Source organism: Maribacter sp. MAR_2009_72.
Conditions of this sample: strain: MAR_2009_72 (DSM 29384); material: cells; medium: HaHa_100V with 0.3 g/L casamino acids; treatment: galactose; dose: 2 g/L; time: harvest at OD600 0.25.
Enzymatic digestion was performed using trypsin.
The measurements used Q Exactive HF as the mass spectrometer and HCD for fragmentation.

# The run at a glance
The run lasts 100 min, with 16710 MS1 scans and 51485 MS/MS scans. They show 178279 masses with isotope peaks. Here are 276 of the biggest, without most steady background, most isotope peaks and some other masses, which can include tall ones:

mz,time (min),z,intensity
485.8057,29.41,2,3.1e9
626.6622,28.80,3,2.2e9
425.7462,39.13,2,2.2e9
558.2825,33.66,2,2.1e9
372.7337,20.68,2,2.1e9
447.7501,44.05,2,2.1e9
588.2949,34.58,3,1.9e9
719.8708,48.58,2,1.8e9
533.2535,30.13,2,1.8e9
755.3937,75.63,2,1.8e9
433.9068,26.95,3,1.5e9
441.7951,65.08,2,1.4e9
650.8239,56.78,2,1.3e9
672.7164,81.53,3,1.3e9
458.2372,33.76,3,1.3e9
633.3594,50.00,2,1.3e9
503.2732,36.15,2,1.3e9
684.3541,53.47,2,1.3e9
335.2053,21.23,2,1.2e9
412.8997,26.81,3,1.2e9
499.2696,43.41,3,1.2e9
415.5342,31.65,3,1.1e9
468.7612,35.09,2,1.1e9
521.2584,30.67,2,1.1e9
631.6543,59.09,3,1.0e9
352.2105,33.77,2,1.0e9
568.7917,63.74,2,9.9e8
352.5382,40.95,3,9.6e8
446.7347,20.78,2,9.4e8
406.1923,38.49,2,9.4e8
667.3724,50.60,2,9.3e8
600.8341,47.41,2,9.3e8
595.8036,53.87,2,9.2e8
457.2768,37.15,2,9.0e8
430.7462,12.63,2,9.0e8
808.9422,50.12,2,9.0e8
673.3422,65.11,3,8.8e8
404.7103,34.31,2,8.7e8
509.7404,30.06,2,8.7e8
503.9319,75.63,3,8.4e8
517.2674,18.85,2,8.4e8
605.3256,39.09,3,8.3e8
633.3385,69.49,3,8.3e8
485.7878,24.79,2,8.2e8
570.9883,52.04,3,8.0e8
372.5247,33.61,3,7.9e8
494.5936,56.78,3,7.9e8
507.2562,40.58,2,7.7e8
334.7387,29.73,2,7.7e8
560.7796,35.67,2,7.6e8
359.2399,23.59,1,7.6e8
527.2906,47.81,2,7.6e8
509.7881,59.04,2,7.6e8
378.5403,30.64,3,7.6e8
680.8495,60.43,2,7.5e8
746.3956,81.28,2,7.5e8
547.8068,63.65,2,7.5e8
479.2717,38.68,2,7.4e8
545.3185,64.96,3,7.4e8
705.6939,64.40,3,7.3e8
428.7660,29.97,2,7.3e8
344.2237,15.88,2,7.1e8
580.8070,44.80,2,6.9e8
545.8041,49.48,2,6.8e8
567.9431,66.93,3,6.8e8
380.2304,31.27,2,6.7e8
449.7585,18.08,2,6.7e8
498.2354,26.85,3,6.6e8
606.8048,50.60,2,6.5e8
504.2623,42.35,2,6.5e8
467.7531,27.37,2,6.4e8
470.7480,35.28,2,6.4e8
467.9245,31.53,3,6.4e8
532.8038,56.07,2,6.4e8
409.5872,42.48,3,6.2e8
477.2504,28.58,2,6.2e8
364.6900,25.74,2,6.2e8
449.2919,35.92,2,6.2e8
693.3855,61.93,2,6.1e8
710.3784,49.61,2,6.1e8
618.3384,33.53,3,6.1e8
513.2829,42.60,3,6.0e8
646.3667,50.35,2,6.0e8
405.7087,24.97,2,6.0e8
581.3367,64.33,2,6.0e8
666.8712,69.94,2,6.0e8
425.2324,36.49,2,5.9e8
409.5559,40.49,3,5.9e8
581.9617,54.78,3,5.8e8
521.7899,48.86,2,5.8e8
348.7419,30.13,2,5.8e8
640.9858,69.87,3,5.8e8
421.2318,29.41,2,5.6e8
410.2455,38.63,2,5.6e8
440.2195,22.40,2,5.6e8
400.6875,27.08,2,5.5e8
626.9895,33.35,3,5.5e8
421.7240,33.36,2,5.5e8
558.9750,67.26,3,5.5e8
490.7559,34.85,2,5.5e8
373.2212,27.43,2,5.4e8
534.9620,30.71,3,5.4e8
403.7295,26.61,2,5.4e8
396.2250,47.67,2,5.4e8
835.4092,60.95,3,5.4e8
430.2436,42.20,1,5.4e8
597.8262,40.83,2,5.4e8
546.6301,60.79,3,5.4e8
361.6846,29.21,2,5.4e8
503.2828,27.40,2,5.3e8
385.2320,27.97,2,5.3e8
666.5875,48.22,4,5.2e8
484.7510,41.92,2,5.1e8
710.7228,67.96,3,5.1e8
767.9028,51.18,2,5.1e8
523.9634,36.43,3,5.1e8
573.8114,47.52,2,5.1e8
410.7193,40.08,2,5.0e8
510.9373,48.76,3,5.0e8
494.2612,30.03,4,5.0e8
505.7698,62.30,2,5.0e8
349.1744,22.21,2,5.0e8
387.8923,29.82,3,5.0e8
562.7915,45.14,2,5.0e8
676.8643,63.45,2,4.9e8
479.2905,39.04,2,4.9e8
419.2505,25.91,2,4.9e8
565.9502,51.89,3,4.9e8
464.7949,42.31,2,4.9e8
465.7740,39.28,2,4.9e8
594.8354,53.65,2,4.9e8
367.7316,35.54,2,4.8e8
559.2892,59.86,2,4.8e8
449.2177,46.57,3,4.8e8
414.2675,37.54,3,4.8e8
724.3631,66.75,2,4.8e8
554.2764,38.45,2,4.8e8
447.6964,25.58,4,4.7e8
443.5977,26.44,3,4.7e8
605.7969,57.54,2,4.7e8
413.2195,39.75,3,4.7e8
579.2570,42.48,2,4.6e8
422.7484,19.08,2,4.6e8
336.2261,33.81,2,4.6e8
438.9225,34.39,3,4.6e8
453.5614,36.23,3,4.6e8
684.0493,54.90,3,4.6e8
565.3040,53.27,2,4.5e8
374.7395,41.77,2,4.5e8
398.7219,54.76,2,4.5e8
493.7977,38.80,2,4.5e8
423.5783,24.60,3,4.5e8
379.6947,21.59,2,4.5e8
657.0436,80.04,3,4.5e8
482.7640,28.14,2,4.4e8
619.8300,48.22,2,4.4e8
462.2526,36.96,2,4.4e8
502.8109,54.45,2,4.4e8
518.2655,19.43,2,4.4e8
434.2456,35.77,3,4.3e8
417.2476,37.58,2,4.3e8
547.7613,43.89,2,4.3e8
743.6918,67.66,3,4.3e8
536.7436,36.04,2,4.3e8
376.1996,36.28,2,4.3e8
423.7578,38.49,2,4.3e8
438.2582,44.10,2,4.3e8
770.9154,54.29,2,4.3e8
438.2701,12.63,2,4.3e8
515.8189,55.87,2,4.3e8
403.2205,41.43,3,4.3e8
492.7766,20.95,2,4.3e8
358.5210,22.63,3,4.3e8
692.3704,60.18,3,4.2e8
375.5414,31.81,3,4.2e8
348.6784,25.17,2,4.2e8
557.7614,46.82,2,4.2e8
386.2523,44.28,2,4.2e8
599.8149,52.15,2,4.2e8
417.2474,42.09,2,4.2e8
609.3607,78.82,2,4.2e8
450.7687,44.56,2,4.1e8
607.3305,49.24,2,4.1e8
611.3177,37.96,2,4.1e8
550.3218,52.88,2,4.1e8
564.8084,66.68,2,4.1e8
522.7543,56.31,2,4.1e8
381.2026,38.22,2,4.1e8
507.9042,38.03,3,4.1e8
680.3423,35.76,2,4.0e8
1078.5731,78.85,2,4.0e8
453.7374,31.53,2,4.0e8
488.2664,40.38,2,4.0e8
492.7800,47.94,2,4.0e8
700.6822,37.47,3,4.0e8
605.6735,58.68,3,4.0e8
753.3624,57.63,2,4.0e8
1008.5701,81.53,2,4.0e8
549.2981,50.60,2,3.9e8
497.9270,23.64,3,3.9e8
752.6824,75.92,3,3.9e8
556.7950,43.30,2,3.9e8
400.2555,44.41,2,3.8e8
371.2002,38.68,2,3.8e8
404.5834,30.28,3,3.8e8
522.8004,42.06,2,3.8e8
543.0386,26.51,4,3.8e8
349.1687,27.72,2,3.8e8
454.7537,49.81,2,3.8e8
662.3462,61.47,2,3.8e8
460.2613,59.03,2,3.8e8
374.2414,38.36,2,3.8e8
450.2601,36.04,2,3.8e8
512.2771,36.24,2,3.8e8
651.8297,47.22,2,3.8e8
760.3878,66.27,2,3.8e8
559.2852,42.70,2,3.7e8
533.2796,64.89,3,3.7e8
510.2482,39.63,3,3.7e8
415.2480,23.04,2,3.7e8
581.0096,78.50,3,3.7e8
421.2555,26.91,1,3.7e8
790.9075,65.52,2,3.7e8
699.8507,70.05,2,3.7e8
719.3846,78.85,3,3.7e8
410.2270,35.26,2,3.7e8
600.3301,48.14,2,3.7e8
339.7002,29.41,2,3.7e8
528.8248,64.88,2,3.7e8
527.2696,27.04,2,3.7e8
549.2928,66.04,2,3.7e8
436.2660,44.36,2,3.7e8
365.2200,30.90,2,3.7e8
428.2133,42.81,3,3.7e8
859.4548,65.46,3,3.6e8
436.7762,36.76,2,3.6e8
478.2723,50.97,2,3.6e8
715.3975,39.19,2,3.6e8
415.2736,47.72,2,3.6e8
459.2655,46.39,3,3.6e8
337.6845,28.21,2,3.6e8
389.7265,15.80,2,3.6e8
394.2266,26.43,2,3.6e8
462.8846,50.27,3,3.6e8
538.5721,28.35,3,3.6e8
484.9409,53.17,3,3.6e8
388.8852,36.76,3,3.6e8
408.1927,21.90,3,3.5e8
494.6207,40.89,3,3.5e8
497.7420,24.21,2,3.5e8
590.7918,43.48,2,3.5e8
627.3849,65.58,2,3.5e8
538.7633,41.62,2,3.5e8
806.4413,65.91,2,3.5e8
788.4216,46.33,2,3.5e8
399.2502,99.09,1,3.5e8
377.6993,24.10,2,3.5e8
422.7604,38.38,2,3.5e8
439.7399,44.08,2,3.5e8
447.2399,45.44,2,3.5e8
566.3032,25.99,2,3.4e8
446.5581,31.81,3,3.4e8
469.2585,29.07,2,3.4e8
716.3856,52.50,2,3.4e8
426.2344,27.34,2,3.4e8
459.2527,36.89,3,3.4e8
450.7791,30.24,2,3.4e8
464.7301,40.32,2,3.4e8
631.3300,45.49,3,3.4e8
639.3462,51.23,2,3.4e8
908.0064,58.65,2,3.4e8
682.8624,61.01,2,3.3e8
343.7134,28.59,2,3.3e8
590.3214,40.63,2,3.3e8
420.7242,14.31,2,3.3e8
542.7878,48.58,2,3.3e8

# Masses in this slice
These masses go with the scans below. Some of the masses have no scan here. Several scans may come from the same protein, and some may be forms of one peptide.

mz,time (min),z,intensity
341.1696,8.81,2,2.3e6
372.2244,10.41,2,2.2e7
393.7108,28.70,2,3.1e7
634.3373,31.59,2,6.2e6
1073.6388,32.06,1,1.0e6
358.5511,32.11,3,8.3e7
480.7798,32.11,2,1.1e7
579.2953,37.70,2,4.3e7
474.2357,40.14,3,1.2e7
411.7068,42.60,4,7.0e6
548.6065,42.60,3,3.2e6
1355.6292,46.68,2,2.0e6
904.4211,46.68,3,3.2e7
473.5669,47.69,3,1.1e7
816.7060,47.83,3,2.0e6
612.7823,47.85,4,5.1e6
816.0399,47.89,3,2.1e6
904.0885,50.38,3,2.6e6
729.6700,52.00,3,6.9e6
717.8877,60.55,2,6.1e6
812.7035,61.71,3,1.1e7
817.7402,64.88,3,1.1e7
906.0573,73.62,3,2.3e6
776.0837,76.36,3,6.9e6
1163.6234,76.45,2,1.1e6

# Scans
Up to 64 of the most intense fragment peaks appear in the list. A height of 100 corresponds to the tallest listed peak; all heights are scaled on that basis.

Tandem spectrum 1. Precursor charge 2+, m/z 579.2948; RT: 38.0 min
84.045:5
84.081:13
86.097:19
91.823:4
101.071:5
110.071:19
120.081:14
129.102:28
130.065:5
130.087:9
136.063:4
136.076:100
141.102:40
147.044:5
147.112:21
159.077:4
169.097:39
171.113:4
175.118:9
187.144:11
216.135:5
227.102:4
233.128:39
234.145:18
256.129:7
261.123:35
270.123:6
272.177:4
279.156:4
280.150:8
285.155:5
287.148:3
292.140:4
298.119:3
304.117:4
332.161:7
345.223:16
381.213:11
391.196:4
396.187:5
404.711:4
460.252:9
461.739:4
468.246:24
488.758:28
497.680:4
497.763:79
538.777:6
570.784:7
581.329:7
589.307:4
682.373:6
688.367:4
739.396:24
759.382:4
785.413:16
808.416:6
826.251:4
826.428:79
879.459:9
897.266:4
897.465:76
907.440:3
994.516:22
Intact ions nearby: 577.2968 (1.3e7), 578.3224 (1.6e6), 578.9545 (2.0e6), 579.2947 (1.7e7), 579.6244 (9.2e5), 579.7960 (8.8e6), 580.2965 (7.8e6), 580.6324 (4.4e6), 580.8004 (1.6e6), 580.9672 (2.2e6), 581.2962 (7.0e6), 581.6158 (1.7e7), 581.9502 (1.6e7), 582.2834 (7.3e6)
Ions assigned:
y1 +K: 147.112
y2 +S: 234.145
y3 +F: 381.213
y4 +S: 468.246
y5 +I: 581.329
y6 +T: 682.373
y7 +G: 739.396
y8 +S: 826.428
y9 +A: 897.465
y10 +P: 994.516
y10^2: 497.763
b2 +YP: 261.123
b3 +A: 332.161
y1-H2O: 129.102
y1-NH3: 130.087
y2-H2O: 216.135
y8-H2O: 808.416
y8-H2O^2: 404.711
y9-H2O: 879.459
y10-H2O^2: 488.758
a2: 233.128
p-NH3^2: 570.784
int PA-CO: 141.102
int AS: 159.077
int PA: 169.097
int PAS: 256.129
imm(K-NH3): 84.081
imm(L/I): 86.097
imm(F): 120.081
imm(Y): 136.076
Candidate sequences:
1. YPASGTISFSK - 0.99

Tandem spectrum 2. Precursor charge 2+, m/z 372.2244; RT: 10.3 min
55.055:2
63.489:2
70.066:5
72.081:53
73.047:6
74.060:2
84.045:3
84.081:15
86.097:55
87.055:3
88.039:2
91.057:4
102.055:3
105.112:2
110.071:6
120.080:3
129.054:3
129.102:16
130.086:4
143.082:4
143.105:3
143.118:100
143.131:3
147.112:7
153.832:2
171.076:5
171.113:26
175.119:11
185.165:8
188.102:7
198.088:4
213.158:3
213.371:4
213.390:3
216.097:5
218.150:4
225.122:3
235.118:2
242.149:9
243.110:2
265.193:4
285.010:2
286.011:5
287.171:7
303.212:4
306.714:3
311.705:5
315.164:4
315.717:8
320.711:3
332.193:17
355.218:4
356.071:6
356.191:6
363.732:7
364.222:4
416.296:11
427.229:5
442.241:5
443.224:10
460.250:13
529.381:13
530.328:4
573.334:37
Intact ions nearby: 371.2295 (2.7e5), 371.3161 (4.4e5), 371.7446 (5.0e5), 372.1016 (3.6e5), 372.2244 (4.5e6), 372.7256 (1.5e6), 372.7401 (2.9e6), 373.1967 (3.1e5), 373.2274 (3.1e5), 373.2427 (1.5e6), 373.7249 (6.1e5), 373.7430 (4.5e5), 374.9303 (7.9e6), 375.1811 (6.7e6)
Ions assigned:
y1 +K: 147.112
y2 +A: 218.150
y3 +N: 332.193
y4 +Q: 460.250
y5 +I: 573.334
y5^2: 287.171
b2 +AV: 171.113
y1-H2O: 129.102
y1-NH3: 130.086
y3-NH3: 315.164
y4-H2O: 442.241
y4-NH3: 443.224
a2: 143.118
int VI-CO: 185.165
int VI: 213.158
int IQ: 242.149
int QN: 243.110
int IQN: 356.191
int IQNA: 427.229
imm(V): 72.081
imm(Q-NH3): 84.045
imm(K-NH3): 84.081
imm(L/I): 86.097
imm(N): 87.055
Candidate sequences:
1. AVIQNAK - 0.80
Source protein: Probable transcriptional regulatory protein SAMN05192545_0668 (SAMN05192545_0668, A0ABY0U4C1, Maribacter dokdonensis), if the peptide is right

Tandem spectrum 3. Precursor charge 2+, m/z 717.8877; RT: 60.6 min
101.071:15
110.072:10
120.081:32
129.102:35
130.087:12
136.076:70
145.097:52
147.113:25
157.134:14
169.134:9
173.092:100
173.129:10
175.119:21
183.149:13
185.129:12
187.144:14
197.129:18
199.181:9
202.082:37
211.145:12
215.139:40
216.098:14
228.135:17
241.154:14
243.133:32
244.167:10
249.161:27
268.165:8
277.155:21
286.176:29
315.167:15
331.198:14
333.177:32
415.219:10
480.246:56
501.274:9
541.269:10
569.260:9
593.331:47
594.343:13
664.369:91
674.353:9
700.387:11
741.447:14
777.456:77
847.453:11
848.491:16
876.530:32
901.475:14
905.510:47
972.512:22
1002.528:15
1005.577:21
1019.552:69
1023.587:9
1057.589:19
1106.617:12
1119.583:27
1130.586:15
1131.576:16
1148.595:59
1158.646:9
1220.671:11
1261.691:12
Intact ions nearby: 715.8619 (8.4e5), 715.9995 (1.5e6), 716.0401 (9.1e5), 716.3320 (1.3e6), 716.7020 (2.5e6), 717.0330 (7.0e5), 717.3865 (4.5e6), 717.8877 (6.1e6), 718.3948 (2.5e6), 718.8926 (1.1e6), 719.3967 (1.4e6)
Ions assigned:
y1 +K: 147.113
y3 +GE: 333.177
y4 +F: 480.246
y5 +L: 593.331
y6 +A: 664.369
y7 +I: 777.456
y8 +A: 848.491
y9 +G: 905.510
y10 +N: 1019.552
y11 +E: 1148.595
y12 +I: 1261.691
b2 +TA: 173.092
b3 +I: 286.176
b4 +E: 415.219
y1-H2O: 129.102
y1-NH3: 130.087
y3-H2O: 315.167
y10-NH3: 1002.528
y10-H2O^2: 501.274
y11-H2O: 1130.586
y11-NH3: 1131.576
b3-H2O: 268.165
b6-NH3: 569.260
a2: 145.097
int AI-CO: 157.134
int AI: 185.129
int IE-CO: 215.139
int IE: 243.133
imm(F): 120.081
Candidate sequences:
1. TAIENGAIALFGEK picked at isotope +1 - 0.99

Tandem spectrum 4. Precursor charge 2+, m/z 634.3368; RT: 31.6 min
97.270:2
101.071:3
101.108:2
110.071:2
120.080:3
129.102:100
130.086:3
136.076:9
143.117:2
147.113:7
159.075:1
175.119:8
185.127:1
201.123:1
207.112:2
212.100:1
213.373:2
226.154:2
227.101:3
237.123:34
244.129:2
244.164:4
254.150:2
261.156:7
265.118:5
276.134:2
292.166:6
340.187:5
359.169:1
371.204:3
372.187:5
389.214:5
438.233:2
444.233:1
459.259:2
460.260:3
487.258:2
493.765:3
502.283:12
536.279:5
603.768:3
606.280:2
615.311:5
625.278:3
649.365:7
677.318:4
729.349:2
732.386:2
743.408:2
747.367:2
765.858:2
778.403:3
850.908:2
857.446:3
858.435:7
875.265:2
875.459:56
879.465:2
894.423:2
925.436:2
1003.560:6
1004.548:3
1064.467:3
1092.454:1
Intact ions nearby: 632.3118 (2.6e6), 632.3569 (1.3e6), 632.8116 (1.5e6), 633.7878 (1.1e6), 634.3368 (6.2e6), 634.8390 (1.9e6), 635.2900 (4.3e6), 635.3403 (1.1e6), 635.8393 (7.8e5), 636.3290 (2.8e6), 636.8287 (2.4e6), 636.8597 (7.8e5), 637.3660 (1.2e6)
Ions assigned:
y1 +K: 147.113
y2 +N: 261.156
y3 +Q: 389.214
y4 +F: 536.279
y5 +L: 649.365
y6 +E: 778.403
y7 +P: 875.459
y7^2: 438.233
y8 +K: 1003.560
y8^2: 502.283
b2 +TY: 265.118
b6: 732.386
b7 +F: 879.465
y1-H2O: 129.102
y1-NH3: 130.086
y2-NH3: 244.129
y3-H2O: 371.204
y3-NH3: 372.187
y7-H2O: 857.446
y7-NH3: 858.435
y8-NH3^2: 493.765
a2: 237.123
int KP: 226.154
int PE: 227.101
int FQ: 276.134
int YK: 292.166
int PEL: 340.187
int PELF: 487.258
int PELFQ: 615.311
imm(Q): 101.071
imm(K): 101.108
imm(F): 120.080
imm(Y): 136.076
Candidate sequences:
1. TYKPELFQNK - 0.99

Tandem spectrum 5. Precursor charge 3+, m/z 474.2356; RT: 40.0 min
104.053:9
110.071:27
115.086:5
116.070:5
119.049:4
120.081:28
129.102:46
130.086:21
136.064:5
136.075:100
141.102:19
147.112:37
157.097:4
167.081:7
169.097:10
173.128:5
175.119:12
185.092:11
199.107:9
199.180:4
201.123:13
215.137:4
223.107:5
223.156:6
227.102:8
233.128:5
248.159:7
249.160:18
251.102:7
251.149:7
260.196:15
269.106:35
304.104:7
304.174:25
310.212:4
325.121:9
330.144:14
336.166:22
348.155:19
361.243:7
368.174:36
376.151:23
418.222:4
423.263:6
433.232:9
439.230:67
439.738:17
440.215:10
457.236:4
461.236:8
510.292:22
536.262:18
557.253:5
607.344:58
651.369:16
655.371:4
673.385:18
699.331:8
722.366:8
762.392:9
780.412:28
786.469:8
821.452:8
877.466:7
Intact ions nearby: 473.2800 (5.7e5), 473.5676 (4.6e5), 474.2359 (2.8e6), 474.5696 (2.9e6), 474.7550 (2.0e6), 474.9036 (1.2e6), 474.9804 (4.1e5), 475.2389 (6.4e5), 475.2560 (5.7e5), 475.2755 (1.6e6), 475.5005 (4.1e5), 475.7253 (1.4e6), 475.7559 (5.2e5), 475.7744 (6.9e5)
Ions assigned:
y1 +K: 147.112
y2 +L: 260.196
y3 +Y: 423.263
y4 +S: 510.292
y5 +P: 607.344
y5^2: 304.174
y6 +D: 722.366
b2 +MH: 269.106
b3 +V: 368.174
b5 +AP: 536.262
b6 +Y: 699.331
y1-H2O: 129.102
y1-NH3: 130.086
int AP-CO: 141.102
int PS-CO: 157.097
int PS-H2O: 167.081
int AP: 169.097
int PS: 185.092
int SY-CO: 223.107
int SY: 251.102
int PSY-H2O: 330.144
int PSY: 348.155
int PYD: 376.151
int PSYL: 461.236
imm(M): 104.053
imm(H): 110.071
imm(Y): 136.075
Candidate sequences:
1. MHVAPYDPSYLK - 0.99

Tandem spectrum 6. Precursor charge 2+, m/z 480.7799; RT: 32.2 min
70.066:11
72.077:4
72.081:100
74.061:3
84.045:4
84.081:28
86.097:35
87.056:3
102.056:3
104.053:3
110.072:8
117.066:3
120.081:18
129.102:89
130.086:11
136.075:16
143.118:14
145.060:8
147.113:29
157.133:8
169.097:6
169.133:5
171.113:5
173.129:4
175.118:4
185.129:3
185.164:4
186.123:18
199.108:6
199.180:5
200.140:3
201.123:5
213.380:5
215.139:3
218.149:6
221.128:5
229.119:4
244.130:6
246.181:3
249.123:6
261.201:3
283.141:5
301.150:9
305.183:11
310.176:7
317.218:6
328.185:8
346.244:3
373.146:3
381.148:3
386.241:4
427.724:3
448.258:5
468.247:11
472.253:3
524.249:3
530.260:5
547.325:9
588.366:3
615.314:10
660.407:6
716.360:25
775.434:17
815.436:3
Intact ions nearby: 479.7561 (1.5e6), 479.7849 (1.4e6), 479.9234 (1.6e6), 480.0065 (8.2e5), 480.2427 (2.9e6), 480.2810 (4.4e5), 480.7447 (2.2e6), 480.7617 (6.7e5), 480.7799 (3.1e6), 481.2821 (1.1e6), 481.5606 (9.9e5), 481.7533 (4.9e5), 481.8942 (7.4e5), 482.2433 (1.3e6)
Ions assigned:
y1 +K: 147.113
y2 +V: 246.181
y3 +A: 317.218
y4 +M: 448.258
y5 +V: 547.325
y6 +I: 660.407
y7 +D: 775.434
b2 +GK: 186.123
b3 +D: 301.150
y1-H2O: 129.102
y1-NH3: 130.086
b2-NH3: 169.097
b3-H2O: 283.141
b4-NH3^2: 199.108
int AV-CO: 143.118
int AV: 171.113
int DI-CO: 201.123
int DI: 229.119
int KD: 244.130
int DIV: 328.185
imm(V): 72.081
imm(K-NH3): 84.081
imm(L/I): 86.097
imm(M): 104.053
Candidate sequences:
1. GKDIVMAVK - 0.99
Source protein: Probable transcriptional regulatory protein SAMN05192545_0668 (SAMN05192545_0668, A0ABY0U4C1, Maribacter dokdonensis)

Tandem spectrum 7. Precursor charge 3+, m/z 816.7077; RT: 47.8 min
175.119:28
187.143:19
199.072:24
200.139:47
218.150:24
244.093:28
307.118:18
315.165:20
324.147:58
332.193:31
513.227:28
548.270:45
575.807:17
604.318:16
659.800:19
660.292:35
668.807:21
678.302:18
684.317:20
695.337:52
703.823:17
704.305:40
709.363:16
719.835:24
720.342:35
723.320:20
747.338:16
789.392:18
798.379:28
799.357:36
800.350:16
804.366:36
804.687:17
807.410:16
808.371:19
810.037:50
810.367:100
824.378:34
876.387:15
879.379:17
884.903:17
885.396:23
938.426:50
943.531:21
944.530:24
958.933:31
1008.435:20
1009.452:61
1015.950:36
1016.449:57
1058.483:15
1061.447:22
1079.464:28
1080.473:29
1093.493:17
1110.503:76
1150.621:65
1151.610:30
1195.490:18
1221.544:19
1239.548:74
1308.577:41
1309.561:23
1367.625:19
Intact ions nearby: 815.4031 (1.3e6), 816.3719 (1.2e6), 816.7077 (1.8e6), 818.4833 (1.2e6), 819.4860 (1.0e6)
Ions assigned:
y2 +AK: 218.150
y3 +N: 332.193
y5 +SE: 548.270
y6 +F: 695.337
y7 +E: 824.378
y8 +N: 938.426
y9 +A: 1009.452
y10 +T: 1110.503
y11 +E: 1239.548
y12 +K: 1367.625
y12^2: 684.317
y13^2 +A: 719.835
y16^2 +SNE: 884.903
y18^2 +DF: 1015.950
b6: 678.302
b8 +SN: 879.379
b9 +E: 1008.435
b10 +A: 1079.464
b12^2 +KE: 668.807
b16^2: 876.387
y2-H2O: 200.139
y3-NH3: 315.165
y10-NH3: 1093.493
y11-H2O: 1221.544
b2-H2O: 199.072
b5-H2O: 513.227
b6-H2O: 660.292
b7-H2O: 747.338
b10-H2O: 1061.447
b12-H2O^2: 659.800
p-H2O^3: 810.037
p-NH3^3: 810.367
int NE: 244.093
y13^2 13C: 720.342
y18^2 13C: 1016.449
b10 13C: 1080.473
Candidate sequences:
1. ESAKDFSNEAKETANEFSENAK picked at isotope +2 - 0.99

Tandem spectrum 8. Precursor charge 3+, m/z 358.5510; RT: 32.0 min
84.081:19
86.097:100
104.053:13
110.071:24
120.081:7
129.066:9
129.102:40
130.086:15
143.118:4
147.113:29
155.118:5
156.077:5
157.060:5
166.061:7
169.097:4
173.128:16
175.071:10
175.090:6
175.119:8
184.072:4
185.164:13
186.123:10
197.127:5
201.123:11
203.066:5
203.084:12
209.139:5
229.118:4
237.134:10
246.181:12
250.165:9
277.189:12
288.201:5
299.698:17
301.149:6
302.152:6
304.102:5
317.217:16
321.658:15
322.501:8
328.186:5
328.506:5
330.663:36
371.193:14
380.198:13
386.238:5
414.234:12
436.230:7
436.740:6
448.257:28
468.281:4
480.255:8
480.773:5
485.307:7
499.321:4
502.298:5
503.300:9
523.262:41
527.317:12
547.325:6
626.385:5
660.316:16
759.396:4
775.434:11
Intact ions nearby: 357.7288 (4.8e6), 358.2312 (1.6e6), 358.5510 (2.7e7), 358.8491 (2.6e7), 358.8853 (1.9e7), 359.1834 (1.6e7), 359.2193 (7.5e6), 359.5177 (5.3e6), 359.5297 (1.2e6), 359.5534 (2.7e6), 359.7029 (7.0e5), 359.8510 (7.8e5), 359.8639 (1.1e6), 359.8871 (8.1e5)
Relative to scan 6, the neutral mass is about 113.09 Da heavier. The two peak together, so the shorter may have broken off the longer in the ion source. Recurring here: that scan's y1, y2, y3, y4, y5 and y7. Shifted by that mass: scan 6's b3 to 414.234 (b4 here).
Ions assigned:
y1 +K: 147.113
y2 +V: 246.181
y3 +A: 317.217
y4 +M: 448.257
y5 +V: 547.325
y7 +DI: 775.434
b4: 414.234
b5 +I: 527.317
b6 +V: 626.385
y1-H2O: 129.102
y1-NH3: 130.086
a2: 143.118
a4: 386.238
a5: 499.321
int GKD: 301.149
int VMA: 302.152
int DIV: 328.186
imm(K-NH3): 84.081
imm(L/I): 86.097
imm(M): 104.053
Candidate sequences:
1. IGKDIVMAVK - 0.99
Source protein: Probable transcriptional regulatory protein SAMN05192545_0668 (SAMN05192545_0668, A0ABY0U4C1, Maribacter dokdonensis)

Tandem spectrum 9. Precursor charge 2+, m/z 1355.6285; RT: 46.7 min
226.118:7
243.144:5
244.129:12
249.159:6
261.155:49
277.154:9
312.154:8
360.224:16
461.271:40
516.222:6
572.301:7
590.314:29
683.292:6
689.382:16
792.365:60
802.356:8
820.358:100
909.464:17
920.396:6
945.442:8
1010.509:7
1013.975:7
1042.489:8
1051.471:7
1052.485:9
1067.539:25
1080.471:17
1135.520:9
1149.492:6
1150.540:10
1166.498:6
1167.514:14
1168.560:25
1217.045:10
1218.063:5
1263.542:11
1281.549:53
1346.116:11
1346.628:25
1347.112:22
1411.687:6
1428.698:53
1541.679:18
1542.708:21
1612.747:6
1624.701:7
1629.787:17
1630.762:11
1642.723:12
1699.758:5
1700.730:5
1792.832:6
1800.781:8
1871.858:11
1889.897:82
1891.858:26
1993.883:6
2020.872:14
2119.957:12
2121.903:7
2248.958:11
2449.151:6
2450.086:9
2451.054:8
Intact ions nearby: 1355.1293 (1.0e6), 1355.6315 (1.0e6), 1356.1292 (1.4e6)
Ions assigned:
y2 +NK: 261.155
y3 +V: 360.224
y4 +T: 461.271
y5 +E: 590.314
y6 +V: 689.382
y8 +GY: 909.464
y9 +T: 1010.509
y10 +G: 1067.539
y13 +PYT: 1428.698
y15 +SN: 1629.787
y16 +Y: 1792.832
y17 +P: 1889.897
y17^2: 945.442
y18^2 +H: 1013.975
y19^2 +G: 1042.489
y21^2 +GE: 1135.520
y22^2 +Y: 1217.045
b2 +YL: 277.154
b6: 683.292
b7 +H: 820.358
b9 +PY: 1080.471
b10 +S: 1167.514
b11 +N: 1281.549
b13 +PY: 1541.679
b14 +T: 1642.723
b15 +G: 1699.758
b16 +T: 1800.781
b18 +GY: 2020.872
b19 +V: 2119.957
b20 +E: 2248.958
y2-H2O: 243.144
y2-NH3: 244.129
y5-H2O: 572.301
y13-NH3: 1411.687
y15-NH3: 1612.747
y17-H2O: 1871.858
b7-H2O: 802.356
b10-H2O: 1149.492
b11-H2O: 1263.542
b14-H2O: 1624.701
b17-H2O^2: 920.396
b19-H2O^2: 1051.471
b21-H2O^2: 1166.498
a2: 249.159
a7: 792.365
a9: 1052.485
p-H2O^2: 1346.116
p-NH3^2: 1346.628
Candidate sequences:
1. YLYGEGHPYSNPYTGTGYVETVNK picked at isotope +1 - 0.99

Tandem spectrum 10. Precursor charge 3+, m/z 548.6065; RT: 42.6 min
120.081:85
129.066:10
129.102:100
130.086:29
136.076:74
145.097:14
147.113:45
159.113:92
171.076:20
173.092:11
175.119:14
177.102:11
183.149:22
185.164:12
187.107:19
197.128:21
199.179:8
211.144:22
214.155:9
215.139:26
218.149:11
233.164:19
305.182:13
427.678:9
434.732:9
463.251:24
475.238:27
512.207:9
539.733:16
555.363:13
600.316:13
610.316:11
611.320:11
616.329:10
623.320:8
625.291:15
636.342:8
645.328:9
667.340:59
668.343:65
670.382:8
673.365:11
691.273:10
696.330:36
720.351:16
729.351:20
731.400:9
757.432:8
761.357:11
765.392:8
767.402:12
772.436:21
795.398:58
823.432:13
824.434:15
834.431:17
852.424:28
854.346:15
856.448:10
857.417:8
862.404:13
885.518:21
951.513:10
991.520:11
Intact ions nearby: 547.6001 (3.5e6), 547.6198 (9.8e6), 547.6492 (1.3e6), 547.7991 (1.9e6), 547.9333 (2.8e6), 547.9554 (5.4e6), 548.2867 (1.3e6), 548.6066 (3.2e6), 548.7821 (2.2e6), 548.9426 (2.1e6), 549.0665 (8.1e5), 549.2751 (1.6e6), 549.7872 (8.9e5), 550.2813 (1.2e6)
Ions assigned:
y1 +K: 147.113
y5: 670.382
y6 +S: 757.432
y8 +GH: 951.513
y10^2 +TF: 600.316
y12^2 +EE: 729.351
b2 +SV: 187.107
y1-H2O: 129.102
y1-NH3: 130.086
y12-H2O^2: 720.351
a2: 159.113
imm(F): 120.081
Candidate sequences:
1. SVEETFGHSFTFKK - 0.90
Apparently also in the isolation window: QLKDFGQGVGFGTSAK/3 at m/z 547.29, with y2 218.149, y3 305.182, y5 463.251, y6 610.316, y7 667.340, y9 823.432

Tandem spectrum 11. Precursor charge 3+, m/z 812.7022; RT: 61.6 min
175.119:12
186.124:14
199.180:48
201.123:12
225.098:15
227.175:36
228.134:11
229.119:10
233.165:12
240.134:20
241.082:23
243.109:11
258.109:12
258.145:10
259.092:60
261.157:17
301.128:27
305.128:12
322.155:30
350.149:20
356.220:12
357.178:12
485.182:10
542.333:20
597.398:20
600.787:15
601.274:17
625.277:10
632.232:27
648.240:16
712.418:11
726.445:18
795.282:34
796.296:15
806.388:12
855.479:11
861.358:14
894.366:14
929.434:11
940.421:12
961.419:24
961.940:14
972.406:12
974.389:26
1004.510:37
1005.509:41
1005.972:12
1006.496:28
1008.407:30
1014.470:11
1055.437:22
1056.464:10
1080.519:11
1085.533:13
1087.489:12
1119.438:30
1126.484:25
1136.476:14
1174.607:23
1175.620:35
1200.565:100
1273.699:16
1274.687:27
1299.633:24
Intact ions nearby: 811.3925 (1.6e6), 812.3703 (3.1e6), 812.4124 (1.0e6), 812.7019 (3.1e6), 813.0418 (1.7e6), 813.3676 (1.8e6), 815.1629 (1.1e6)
Ions assigned:
y5: 632.232
y7 +VY: 894.366
y8 +N: 1008.407
y9 +Q: 1136.476
b2 +LL: 227.175
b3 +E: 356.220
b5 +KL: 597.398
b6 +E: 726.445
b7 +E: 855.479
b9 +DD: 1085.533
b10 +D: 1200.565
b10^2: 600.787
b11 +V: 1299.633
b17^2: 1014.470
y2-H2O: 259.092
y9-NH3: 1119.438
b17-NH3^2: 1005.972
a2: 199.180
int HSME: 485.182
Candidate sequences:
1. LLEKLEEDDDVQNVYHSMEE picked at isotope +1 - 0.99
Source protein: Probable transcriptional regulatory protein SAMN05192545_0668 (SAMN05192545_0668, A0ABY0U4C1, Maribacter dokdonensis)

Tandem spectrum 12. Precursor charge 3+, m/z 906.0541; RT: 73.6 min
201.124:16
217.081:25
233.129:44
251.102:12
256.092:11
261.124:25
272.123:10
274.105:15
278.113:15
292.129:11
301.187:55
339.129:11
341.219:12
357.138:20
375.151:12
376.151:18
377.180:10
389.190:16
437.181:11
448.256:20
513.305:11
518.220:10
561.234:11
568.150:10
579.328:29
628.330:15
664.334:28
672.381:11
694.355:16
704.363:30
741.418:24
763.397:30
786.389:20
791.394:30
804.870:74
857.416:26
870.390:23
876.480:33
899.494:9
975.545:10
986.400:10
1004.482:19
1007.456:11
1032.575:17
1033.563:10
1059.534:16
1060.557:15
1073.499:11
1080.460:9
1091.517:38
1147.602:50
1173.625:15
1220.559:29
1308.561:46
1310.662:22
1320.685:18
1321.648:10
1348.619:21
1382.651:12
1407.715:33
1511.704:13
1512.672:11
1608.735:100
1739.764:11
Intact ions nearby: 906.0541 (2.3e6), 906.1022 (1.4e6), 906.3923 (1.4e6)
Ions assigned:
y4: 579.328
y5 +D: 694.355
y6 +Y: 857.416
y7 +F: 1004.482
y8 +S: 1091.517
y9 +E: 1220.559
y10 +Q: 1348.619
y12 +PY: 1608.735
y12^2: 804.870
y13 +M: 1739.764
y13^2: 870.390
b2 +TD: 217.081
b3 +G: 274.105
b4 +T: 375.151
y8-H2O: 1073.499
b3-H2O: 256.092
b4-H2O: 357.138
b6-H2O: 561.234
int GFS: 292.129
Candidate sequences:
1. TDGTFGFSYMPYQESFYDFKER picked at isotope +1 - 0.90

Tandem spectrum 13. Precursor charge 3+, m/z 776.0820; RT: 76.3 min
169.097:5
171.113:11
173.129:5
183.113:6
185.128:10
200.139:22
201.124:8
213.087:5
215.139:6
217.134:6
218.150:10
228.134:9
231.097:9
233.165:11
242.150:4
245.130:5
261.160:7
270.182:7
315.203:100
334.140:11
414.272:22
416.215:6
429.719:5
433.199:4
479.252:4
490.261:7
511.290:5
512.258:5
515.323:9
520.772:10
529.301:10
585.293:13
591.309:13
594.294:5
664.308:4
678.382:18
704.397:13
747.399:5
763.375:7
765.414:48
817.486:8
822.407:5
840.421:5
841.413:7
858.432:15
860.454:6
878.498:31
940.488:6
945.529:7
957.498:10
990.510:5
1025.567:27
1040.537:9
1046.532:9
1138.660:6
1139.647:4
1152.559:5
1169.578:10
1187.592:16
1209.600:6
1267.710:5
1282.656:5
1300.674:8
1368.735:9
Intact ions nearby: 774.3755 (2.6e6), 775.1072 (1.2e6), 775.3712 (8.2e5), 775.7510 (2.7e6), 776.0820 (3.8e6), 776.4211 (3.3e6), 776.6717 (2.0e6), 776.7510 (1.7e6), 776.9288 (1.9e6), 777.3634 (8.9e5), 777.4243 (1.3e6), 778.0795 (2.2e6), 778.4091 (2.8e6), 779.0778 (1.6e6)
Ions assigned:
y2 +AK: 218.150
y3 +P: 315.203
y4 +V: 414.272
y5 +T: 515.323
y6 +Y: 678.382
y7 +S: 765.414
y8 +I: 878.498
y9 +F: 1025.567
y10 +L: 1138.660
y12 +TE: 1368.735
b2 +IA: 185.128
b3 +G: 242.150
b6 +STV: 529.301
b9 +SNQ: 858.432
b10 +V: 957.498
b12 +TE: 1187.592
b13 +L: 1300.674
y2-H2O: 200.139
y2-NH3: 201.124
y7-H2O: 747.399
b6-H2O: 511.290
b9-H2O: 840.421
b9-NH3: 841.413
b11-H2O: 1040.537
b12-H2O: 1169.578
b13-H2O: 1282.656
int PA: 169.097
int TE-H2O: 213.087
int QV: 228.134
int TE: 231.097
int LF-CO: 233.165
int LF: 261.160
Candidate sequences:
1. IAGSTVSNQVTELFISYTVPAK picked at isotope +1 - 0.99

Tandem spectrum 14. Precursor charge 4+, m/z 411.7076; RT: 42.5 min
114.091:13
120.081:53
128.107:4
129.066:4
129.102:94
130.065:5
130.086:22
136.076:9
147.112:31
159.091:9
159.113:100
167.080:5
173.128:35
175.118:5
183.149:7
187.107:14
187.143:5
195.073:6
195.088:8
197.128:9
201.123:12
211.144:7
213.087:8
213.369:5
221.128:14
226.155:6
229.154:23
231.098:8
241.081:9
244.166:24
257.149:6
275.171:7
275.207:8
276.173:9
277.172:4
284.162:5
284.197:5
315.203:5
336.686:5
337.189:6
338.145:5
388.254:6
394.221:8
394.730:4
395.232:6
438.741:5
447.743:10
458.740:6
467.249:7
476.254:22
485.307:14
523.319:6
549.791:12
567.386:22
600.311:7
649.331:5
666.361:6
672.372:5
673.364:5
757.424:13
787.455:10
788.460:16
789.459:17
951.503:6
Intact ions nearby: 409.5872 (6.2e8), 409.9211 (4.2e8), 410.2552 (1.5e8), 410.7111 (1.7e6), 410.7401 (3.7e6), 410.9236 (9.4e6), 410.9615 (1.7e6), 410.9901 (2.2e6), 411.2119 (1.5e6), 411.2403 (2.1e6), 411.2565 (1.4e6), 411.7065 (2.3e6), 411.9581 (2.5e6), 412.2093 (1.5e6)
The same neutral mass as scan 10, at another charge and at about the same time. Shared peaks include scan 10's b2, y1, y6, y8 and y10^2.
Ions assigned:
y1 +K: 147.112
y2 +K: 275.207
y4 +TF: 523.319
y6 +SF: 757.424
y7^2 +H: 447.743
y8 +G: 951.503
y8^2: 476.254
y9^2 +F: 549.791
y10^2 +T: 600.311
b2 +SV: 187.107
y1-H2O: 129.102
y1-NH3: 130.086
y7-H2O^2: 438.741
y8-H2O^2: 467.249
a2: 159.113
imm(F): 120.081
Candidate sequences:
1. SVEETFGHSFTFKK - 0.99

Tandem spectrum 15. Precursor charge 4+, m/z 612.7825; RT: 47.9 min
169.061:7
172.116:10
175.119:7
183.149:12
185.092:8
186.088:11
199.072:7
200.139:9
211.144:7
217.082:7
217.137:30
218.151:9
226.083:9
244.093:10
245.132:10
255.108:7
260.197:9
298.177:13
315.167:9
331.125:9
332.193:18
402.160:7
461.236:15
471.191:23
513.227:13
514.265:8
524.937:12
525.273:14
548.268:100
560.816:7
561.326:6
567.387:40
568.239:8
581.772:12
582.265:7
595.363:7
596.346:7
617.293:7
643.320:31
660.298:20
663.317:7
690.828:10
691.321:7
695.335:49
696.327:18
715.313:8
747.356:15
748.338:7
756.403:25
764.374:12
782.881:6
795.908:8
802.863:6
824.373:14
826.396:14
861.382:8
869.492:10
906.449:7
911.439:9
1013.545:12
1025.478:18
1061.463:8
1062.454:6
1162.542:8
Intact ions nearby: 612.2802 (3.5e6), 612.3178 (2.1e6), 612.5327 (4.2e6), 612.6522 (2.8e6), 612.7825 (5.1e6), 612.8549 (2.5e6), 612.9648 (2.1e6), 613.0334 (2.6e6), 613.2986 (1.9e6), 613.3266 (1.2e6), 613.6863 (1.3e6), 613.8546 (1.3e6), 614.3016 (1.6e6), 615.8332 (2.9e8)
Ions assigned:
y2 +AK: 218.151
y3 +N: 332.193
y4 +E: 461.236
y5 +S: 548.268
y6 +F: 695.335
y7 +E: 824.373
b2 +ES: 217.082
y2-H2O: 200.139
y3-NH3: 315.167
b2-H2O: 199.072
b5-H2O: 513.227
b6-H2O: 660.298
b8-H2O: 861.382
b10-H2O: 1061.463
b15-H2O^2: 802.863
int SNE: 331.125
int SNEA: 402.160
Candidate sequences:
1. ESAKDFSNEAKETANEFSENAK picked at isotope +2 - 0.85

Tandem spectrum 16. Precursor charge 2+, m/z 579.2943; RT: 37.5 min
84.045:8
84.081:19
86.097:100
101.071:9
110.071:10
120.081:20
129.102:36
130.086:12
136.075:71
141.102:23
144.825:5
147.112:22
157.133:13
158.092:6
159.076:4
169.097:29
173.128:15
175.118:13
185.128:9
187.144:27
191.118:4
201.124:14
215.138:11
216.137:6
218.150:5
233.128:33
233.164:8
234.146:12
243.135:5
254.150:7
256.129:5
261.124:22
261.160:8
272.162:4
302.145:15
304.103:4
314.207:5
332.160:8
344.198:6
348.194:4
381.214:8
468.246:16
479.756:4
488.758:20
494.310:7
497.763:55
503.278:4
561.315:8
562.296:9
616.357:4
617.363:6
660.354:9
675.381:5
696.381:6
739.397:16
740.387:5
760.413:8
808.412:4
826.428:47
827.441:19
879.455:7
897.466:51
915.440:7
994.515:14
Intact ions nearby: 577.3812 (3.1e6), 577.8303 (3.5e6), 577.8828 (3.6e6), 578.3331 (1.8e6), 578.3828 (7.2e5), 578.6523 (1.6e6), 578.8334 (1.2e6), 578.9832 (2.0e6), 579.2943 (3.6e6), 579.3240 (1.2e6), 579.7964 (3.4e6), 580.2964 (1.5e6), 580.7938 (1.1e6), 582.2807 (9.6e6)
Same precursor as scan 1. Recurring here: that scan's y2, y3, y4, y7, y8, y9, y10 and y10^2.
Ions assigned:
y1 +K: 147.112
y2 +S: 234.146
y3 +F: 381.214
y4 +S: 468.246
y7 +GTI: 739.397
y8 +S: 826.428
y9 +A: 897.466
y10 +P: 994.515
y10^2: 497.763
b2 +YP: 261.124
b3 +A: 332.160
y1-H2O: 129.102
y1-NH3: 130.086
y2-H2O: 216.137
y8-H2O: 808.412
y9-H2O: 879.455
y10-H2O^2: 488.758
a2: 233.128
int PA-CO: 141.102
int AS: 159.076
int PA: 169.097
int IS-CO: 173.128
int TI-CO: 187.144
int IS: 201.124
int TI: 215.138
int GTI-H2O: 254.150
int PAS: 256.129
int GTI: 272.162
int ISF: 348.194
imm(K-NH3): 84.081
imm(L/I): 86.097
imm(F): 120.081
imm(Y): 136.075
Candidate sequences:
1. YPASGTISFSK - 0.98

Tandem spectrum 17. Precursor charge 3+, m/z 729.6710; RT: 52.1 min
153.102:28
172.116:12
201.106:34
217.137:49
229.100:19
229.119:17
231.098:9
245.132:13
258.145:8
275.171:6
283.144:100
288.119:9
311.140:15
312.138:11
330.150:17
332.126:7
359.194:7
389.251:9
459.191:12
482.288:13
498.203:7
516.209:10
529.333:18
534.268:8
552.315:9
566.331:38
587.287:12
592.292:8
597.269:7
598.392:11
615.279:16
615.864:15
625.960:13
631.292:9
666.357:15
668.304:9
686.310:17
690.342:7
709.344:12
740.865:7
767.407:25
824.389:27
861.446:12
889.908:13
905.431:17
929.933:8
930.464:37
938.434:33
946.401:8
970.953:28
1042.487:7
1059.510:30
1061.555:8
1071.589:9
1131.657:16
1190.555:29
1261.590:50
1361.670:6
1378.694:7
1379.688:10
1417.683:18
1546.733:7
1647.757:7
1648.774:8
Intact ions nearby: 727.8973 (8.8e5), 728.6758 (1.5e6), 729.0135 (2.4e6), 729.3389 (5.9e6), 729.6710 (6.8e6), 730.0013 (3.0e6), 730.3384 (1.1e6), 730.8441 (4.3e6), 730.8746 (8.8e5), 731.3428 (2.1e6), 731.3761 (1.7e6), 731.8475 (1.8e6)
Ions assigned:
y3 +NKK: 389.251
y4 +Y: 552.315
y5 +N: 666.357
y6 +T: 767.407
y7 +Y: 930.464
y8 +E: 1059.510
y9 +M: 1190.555
y10 +A: 1261.590
y10^2: 631.292
y12 +GV: 1417.683
y12^2: 709.344
y13 +E: 1546.733
y14 +T: 1647.757
y14^2: 824.389
y15^2 +M: 889.908
y16^2 +P: 938.434
y16^3: 625.960
b2 +FY: 311.140
y8-NH3: 1042.487
a2: 283.144
int PM-CO: 201.106
int PM: 229.100
int TE: 231.098
int TEG: 288.119
int PMT-H2O: 312.138
int PMT: 330.150
int AME: 332.126
int PMTE: 459.191
int PMTEG: 516.209
int PMTEGV: 615.279
y14 13C: 1648.774
Candidate sequences:
1. FYPMTEGVAMEYTNYNKK picked at isotope +1 - 0.99

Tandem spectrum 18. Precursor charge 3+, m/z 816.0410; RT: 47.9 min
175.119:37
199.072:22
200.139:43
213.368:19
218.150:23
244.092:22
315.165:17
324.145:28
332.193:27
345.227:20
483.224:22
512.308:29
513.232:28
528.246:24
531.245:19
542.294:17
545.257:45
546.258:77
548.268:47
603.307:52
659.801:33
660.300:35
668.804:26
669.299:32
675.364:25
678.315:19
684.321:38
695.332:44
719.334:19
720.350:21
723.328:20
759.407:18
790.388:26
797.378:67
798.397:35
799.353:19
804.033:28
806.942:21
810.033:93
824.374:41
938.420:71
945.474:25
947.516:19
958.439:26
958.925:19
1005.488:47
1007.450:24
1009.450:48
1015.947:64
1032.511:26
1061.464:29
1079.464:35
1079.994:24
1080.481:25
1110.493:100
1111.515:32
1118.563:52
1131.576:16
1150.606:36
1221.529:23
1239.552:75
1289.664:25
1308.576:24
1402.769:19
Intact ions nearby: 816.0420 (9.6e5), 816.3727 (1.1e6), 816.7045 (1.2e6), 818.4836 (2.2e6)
Ions assigned:
y2 +AK: 218.150
y3 +N: 332.193
y5 +SE: 548.268
y6 +F: 695.332
y7 +E: 824.374
y8 +N: 938.420
y9 +A: 1009.450
y10 +T: 1110.493
y11 +E: 1239.552
y12^2 +K: 684.321
y17^2: 958.439
y18^2 +D: 1015.947
y19^2 +K: 1079.994
b5: 531.245
b6 +F: 678.315
b10: 1079.464
b12^2 +KE: 668.804
b13^2 +T: 719.334
y2-H2O: 200.139
y3-NH3: 315.165
y11-H2O: 1221.529
y18-NH3^2: 1007.450
b2-H2O: 199.072
b5-H2O: 513.232
b6-H2O: 660.300
b10-H2O: 1061.464
b12-H2O^2: 659.801
p-H2O^3: 810.033
int NE: 244.092
Candidate sequences:
1. ESAKDFSNEAKETANEFSENAK - 0.99

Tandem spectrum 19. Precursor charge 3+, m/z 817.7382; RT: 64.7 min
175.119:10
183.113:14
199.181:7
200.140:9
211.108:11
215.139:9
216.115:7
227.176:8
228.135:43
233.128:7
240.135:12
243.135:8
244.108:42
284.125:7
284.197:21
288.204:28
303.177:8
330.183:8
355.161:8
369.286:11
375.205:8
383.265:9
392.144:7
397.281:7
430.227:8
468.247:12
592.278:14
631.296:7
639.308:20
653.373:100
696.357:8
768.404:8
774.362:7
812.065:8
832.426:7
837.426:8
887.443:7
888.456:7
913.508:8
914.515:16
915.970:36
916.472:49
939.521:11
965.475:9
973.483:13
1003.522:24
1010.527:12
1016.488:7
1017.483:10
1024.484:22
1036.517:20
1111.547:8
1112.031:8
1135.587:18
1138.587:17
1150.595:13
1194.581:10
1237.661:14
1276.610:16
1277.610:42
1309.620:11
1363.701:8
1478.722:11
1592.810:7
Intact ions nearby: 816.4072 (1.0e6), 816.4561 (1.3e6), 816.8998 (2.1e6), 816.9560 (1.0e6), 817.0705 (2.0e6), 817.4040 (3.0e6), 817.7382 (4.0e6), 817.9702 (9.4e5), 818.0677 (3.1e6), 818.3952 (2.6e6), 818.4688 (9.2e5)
Ions assigned:
y6: 837.426
y7 +Q: 965.475
y8 +A: 1036.517
y9 +V: 1135.587
y11 +EV: 1363.701
y12 +D: 1478.722
y16^2: 915.970
y17^2 +D: 973.483
y19^2 +FE: 1111.547
b2 +LN: 228.135
b3 +F: 375.205
b2-NH3: 211.108
a2: 200.140
int PAA: 240.135
int DPA: 284.125
int DPAA: 355.161
int FED: 392.144
int PAALD: 468.247
y16^2 13C: 916.472
Candidate sequences:
1. LNFEDPAALDEVVAQNYEQRK picked at isotope +2 - 0.99

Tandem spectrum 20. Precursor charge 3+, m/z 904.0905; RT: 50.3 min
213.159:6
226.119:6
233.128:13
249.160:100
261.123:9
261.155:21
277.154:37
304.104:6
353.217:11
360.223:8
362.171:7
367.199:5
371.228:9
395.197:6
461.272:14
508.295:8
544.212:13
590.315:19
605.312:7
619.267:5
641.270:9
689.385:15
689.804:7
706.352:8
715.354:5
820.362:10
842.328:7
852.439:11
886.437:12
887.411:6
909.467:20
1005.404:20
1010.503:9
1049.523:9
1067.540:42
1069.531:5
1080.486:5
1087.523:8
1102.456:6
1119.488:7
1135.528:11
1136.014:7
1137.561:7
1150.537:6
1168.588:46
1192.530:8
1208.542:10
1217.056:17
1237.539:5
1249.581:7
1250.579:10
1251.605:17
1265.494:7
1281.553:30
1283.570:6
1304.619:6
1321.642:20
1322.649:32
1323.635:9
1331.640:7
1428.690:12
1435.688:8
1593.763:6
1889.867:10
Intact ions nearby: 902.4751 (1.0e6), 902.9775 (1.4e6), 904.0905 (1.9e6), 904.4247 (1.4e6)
Ions assigned:
y2 +NK: 261.155
y3 +V: 360.223
y4 +T: 461.272
y5 +E: 590.315
y6 +V: 689.385
y7 +Y: 852.439
y8 +G: 909.467
y9 +T: 1010.503
y10 +G: 1067.540
y11 +T: 1168.588
y12 +Y: 1331.640
y13 +P: 1428.690
y17: 1889.867
y21^2: 1135.528
y22^2 +Y: 1217.056
b2 +YL: 277.154
b7: 820.362
b9 +PY: 1080.486
b11 +SN: 1281.553
b11^2: 641.270
b12^2 +P: 689.804
y10-H2O: 1049.523
y13-NH3^2: 706.352
y22-NH3^2: 1208.542
a2: 249.160
int PY-CO: 233.128
int PY: 261.123
int PYT: 362.171
Candidate sequences:
1. YLYGEGHPYSNPYTGTGYVETVNK picked at isotope +1 - 0.99

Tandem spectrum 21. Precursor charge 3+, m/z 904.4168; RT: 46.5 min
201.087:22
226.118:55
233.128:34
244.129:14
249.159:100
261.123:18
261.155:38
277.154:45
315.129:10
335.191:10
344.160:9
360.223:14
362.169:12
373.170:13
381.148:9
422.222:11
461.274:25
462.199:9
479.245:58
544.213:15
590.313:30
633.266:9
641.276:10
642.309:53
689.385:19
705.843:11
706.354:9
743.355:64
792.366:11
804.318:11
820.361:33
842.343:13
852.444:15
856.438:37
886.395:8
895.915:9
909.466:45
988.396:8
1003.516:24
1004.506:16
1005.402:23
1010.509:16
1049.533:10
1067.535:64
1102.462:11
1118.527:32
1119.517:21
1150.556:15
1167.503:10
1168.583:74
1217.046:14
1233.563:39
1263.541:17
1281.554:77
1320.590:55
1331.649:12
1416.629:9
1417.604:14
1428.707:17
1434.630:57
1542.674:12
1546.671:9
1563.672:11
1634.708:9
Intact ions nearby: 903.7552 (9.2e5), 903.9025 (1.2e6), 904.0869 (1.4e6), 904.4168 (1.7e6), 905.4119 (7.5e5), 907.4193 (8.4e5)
Ions assigned:
y2 +NK: 261.155
y3 +V: 360.223
y4 +T: 461.274
y5 +E: 590.313
y6 +V: 689.385
y7 +Y: 852.444
y8 +G: 909.466
y9 +T: 1010.509
y10 +G: 1067.535
y11 +T: 1168.583
y12 +Y: 1331.649
y13 +P: 1428.707
y22^2: 1217.046
b2 +YL: 277.154
b7: 820.361
b10 +PYS: 1167.503
b11 +N: 1281.554
b11^2: 641.276
y2-NH3: 244.129
y10-H2O: 1049.533
y13-H2O^2: 705.843
b11-H2O: 1263.541
a2: 249.159
a7: 792.366
int PY-CO: 233.128
int PY: 261.123
int PYT-H2O: 344.160
int PYT: 362.169
int GEGH: 381.148
int PYSN: 462.199
Candidate sequences:
1. YLYGEGHPYSNPYTGTGYVETVNK picked at isotope +2 - 0.99

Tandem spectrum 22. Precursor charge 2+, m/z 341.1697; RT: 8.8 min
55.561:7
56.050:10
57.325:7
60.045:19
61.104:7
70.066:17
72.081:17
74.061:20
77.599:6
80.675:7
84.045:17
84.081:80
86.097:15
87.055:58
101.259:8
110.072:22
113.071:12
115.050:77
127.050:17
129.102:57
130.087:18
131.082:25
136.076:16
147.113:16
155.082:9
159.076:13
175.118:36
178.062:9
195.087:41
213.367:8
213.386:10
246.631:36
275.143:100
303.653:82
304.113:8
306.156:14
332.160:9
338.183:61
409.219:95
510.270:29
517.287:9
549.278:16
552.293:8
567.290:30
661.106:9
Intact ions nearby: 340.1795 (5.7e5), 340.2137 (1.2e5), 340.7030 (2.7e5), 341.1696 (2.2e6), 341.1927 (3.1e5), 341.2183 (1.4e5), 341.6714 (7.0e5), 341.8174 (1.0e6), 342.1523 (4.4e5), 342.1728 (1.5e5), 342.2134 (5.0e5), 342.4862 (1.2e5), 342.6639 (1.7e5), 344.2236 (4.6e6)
Ions assigned:
y1 +R: 175.118
y2 +Y: 338.183
y3 +A: 409.219
y4 +T: 510.270
y5 +G: 567.290
b2 +GG: 115.050
y4-H2O^2: 246.631
y5-H2O: 549.278
y5-H2O^2: 275.143
y6-H2O^2: 303.653
a2: 87.055
int GT-CO: 131.082
int GT: 159.076
imm(T): 74.061
imm(Y): 136.076
Candidate sequences:
1. GGGTAYR - 0.99

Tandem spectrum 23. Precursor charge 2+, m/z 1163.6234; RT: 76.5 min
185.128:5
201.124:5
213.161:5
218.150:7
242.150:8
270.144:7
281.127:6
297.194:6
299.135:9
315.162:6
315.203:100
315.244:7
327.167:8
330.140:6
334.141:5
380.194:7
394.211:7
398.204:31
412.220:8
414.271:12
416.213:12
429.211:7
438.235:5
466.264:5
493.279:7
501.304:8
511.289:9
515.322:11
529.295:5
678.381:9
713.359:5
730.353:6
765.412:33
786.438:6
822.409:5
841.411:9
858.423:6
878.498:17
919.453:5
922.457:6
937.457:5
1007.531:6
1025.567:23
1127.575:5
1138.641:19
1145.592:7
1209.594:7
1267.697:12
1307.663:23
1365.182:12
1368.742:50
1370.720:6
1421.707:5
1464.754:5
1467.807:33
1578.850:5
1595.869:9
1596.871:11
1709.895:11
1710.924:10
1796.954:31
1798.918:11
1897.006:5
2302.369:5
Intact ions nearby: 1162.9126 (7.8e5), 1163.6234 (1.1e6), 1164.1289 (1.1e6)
Ions assigned:
y2 +AK: 218.150
y3 +P: 315.203
y4 +V: 414.271
y5 +T: 515.322
y6 +Y: 678.381
y7 +S: 765.412
y8 +I: 878.498
y9 +F: 1025.567
y10 +L: 1138.641
y11 +E: 1267.697
y12 +T: 1368.742
y13 +V: 1467.807
y14 +Q: 1595.869
y15 +N: 1709.895
y16 +S: 1796.954
b2 +IA: 185.128
b3 +G: 242.150
b6 +STV: 529.295
b9 +SNQ: 858.423
y2-NH3: 201.124
y3-H2O: 297.194
y14-NH3: 1578.850
b5-H2O: 412.220
b6-H2O: 511.289
b9-NH3: 841.411
a6: 501.304
int SNQ: 330.140
int VSNQ: 429.211
y14 13C: 1596.871
Candidate sequences:
1. IAGSTVSNQVTELFISYTVPAK picked at isotope +1 - 0.99

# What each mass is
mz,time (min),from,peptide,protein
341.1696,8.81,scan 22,GGGTAYR,-
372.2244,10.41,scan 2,AVIQNAK (uncertain),"Probable transcriptional regulatory protein SAMN05192545_0668 (A0ABY0U4C1), if the peptide is right"
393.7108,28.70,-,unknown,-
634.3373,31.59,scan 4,TYKPELFQNK,-
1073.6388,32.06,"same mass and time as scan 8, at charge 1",IGKDIVMAVK,Probable transcriptional regulatory protein SAMN05192545_0668 (A0ABY0U4C1)
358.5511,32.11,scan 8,IGKDIVMAVK,Probable transcriptional regulatory protein SAMN05192545_0668 (A0ABY0U4C1)
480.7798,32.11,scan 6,GKDIVMAVK,Probable transcriptional regulatory protein SAMN05192545_0668 (A0ABY0U4C1)
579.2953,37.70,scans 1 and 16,YPASGTISFSK,-
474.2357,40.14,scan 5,MHVAPYDPSYLK,-
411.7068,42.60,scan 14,SVEETFGHSFTFKK,-
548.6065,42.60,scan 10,SVEETFGHSFTFKK,-
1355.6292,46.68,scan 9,YLYGEGHPYSNPYTGTGYVETVNK picked at isotope +1,-
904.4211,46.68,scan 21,YLYGEGHPYSNPYTGTGYVETVNK picked at isotope +2,-
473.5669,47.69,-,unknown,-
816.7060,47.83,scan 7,ESAKDFSNEAKETANEFSENAK picked at isotope +2,-
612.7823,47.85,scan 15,ESAKDFSNEAKETANEFSENAK picked at isotope +2,-
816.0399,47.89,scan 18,ESAKDFSNEAKETANEFSENAK,-
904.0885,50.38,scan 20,YLYGEGHPYSNPYTGTGYVETVNK picked at isotope +1,-
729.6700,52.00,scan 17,FYPMTEGVAMEYTNYNKK picked at isotope +1,-
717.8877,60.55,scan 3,TAIENGAIALFGEK picked at isotope +1,-
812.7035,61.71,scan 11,LLEKLEEDDDVQNVYHSMEE picked at isotope +1,Probable transcriptional regulatory protein SAMN05192545_0668 (A0ABY0U4C1)
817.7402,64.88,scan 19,LNFEDPAALDEVVAQNYEQRK picked at isotope +2,-
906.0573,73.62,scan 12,TDGTFGFSYMPYQESFYDFKER picked at isotope +1,-
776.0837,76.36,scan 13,IAGSTVSNQVTELFISYTVPAK picked at isotope +1,-
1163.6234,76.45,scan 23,IAGSTVSNQVTELFISYTVPAK picked at isotope +1,-

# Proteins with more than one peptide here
- Scans 6, 8 and 11: 3 peptides of Probable transcriptional regulatory protein SAMN05192545_0668 (SAMN05192545_0668, A0ABY0U4C1, Maribacter dokdonensis). These scans cover residues 26-35 and 217-236 of its 236 residues. Scan 2 may belong here too.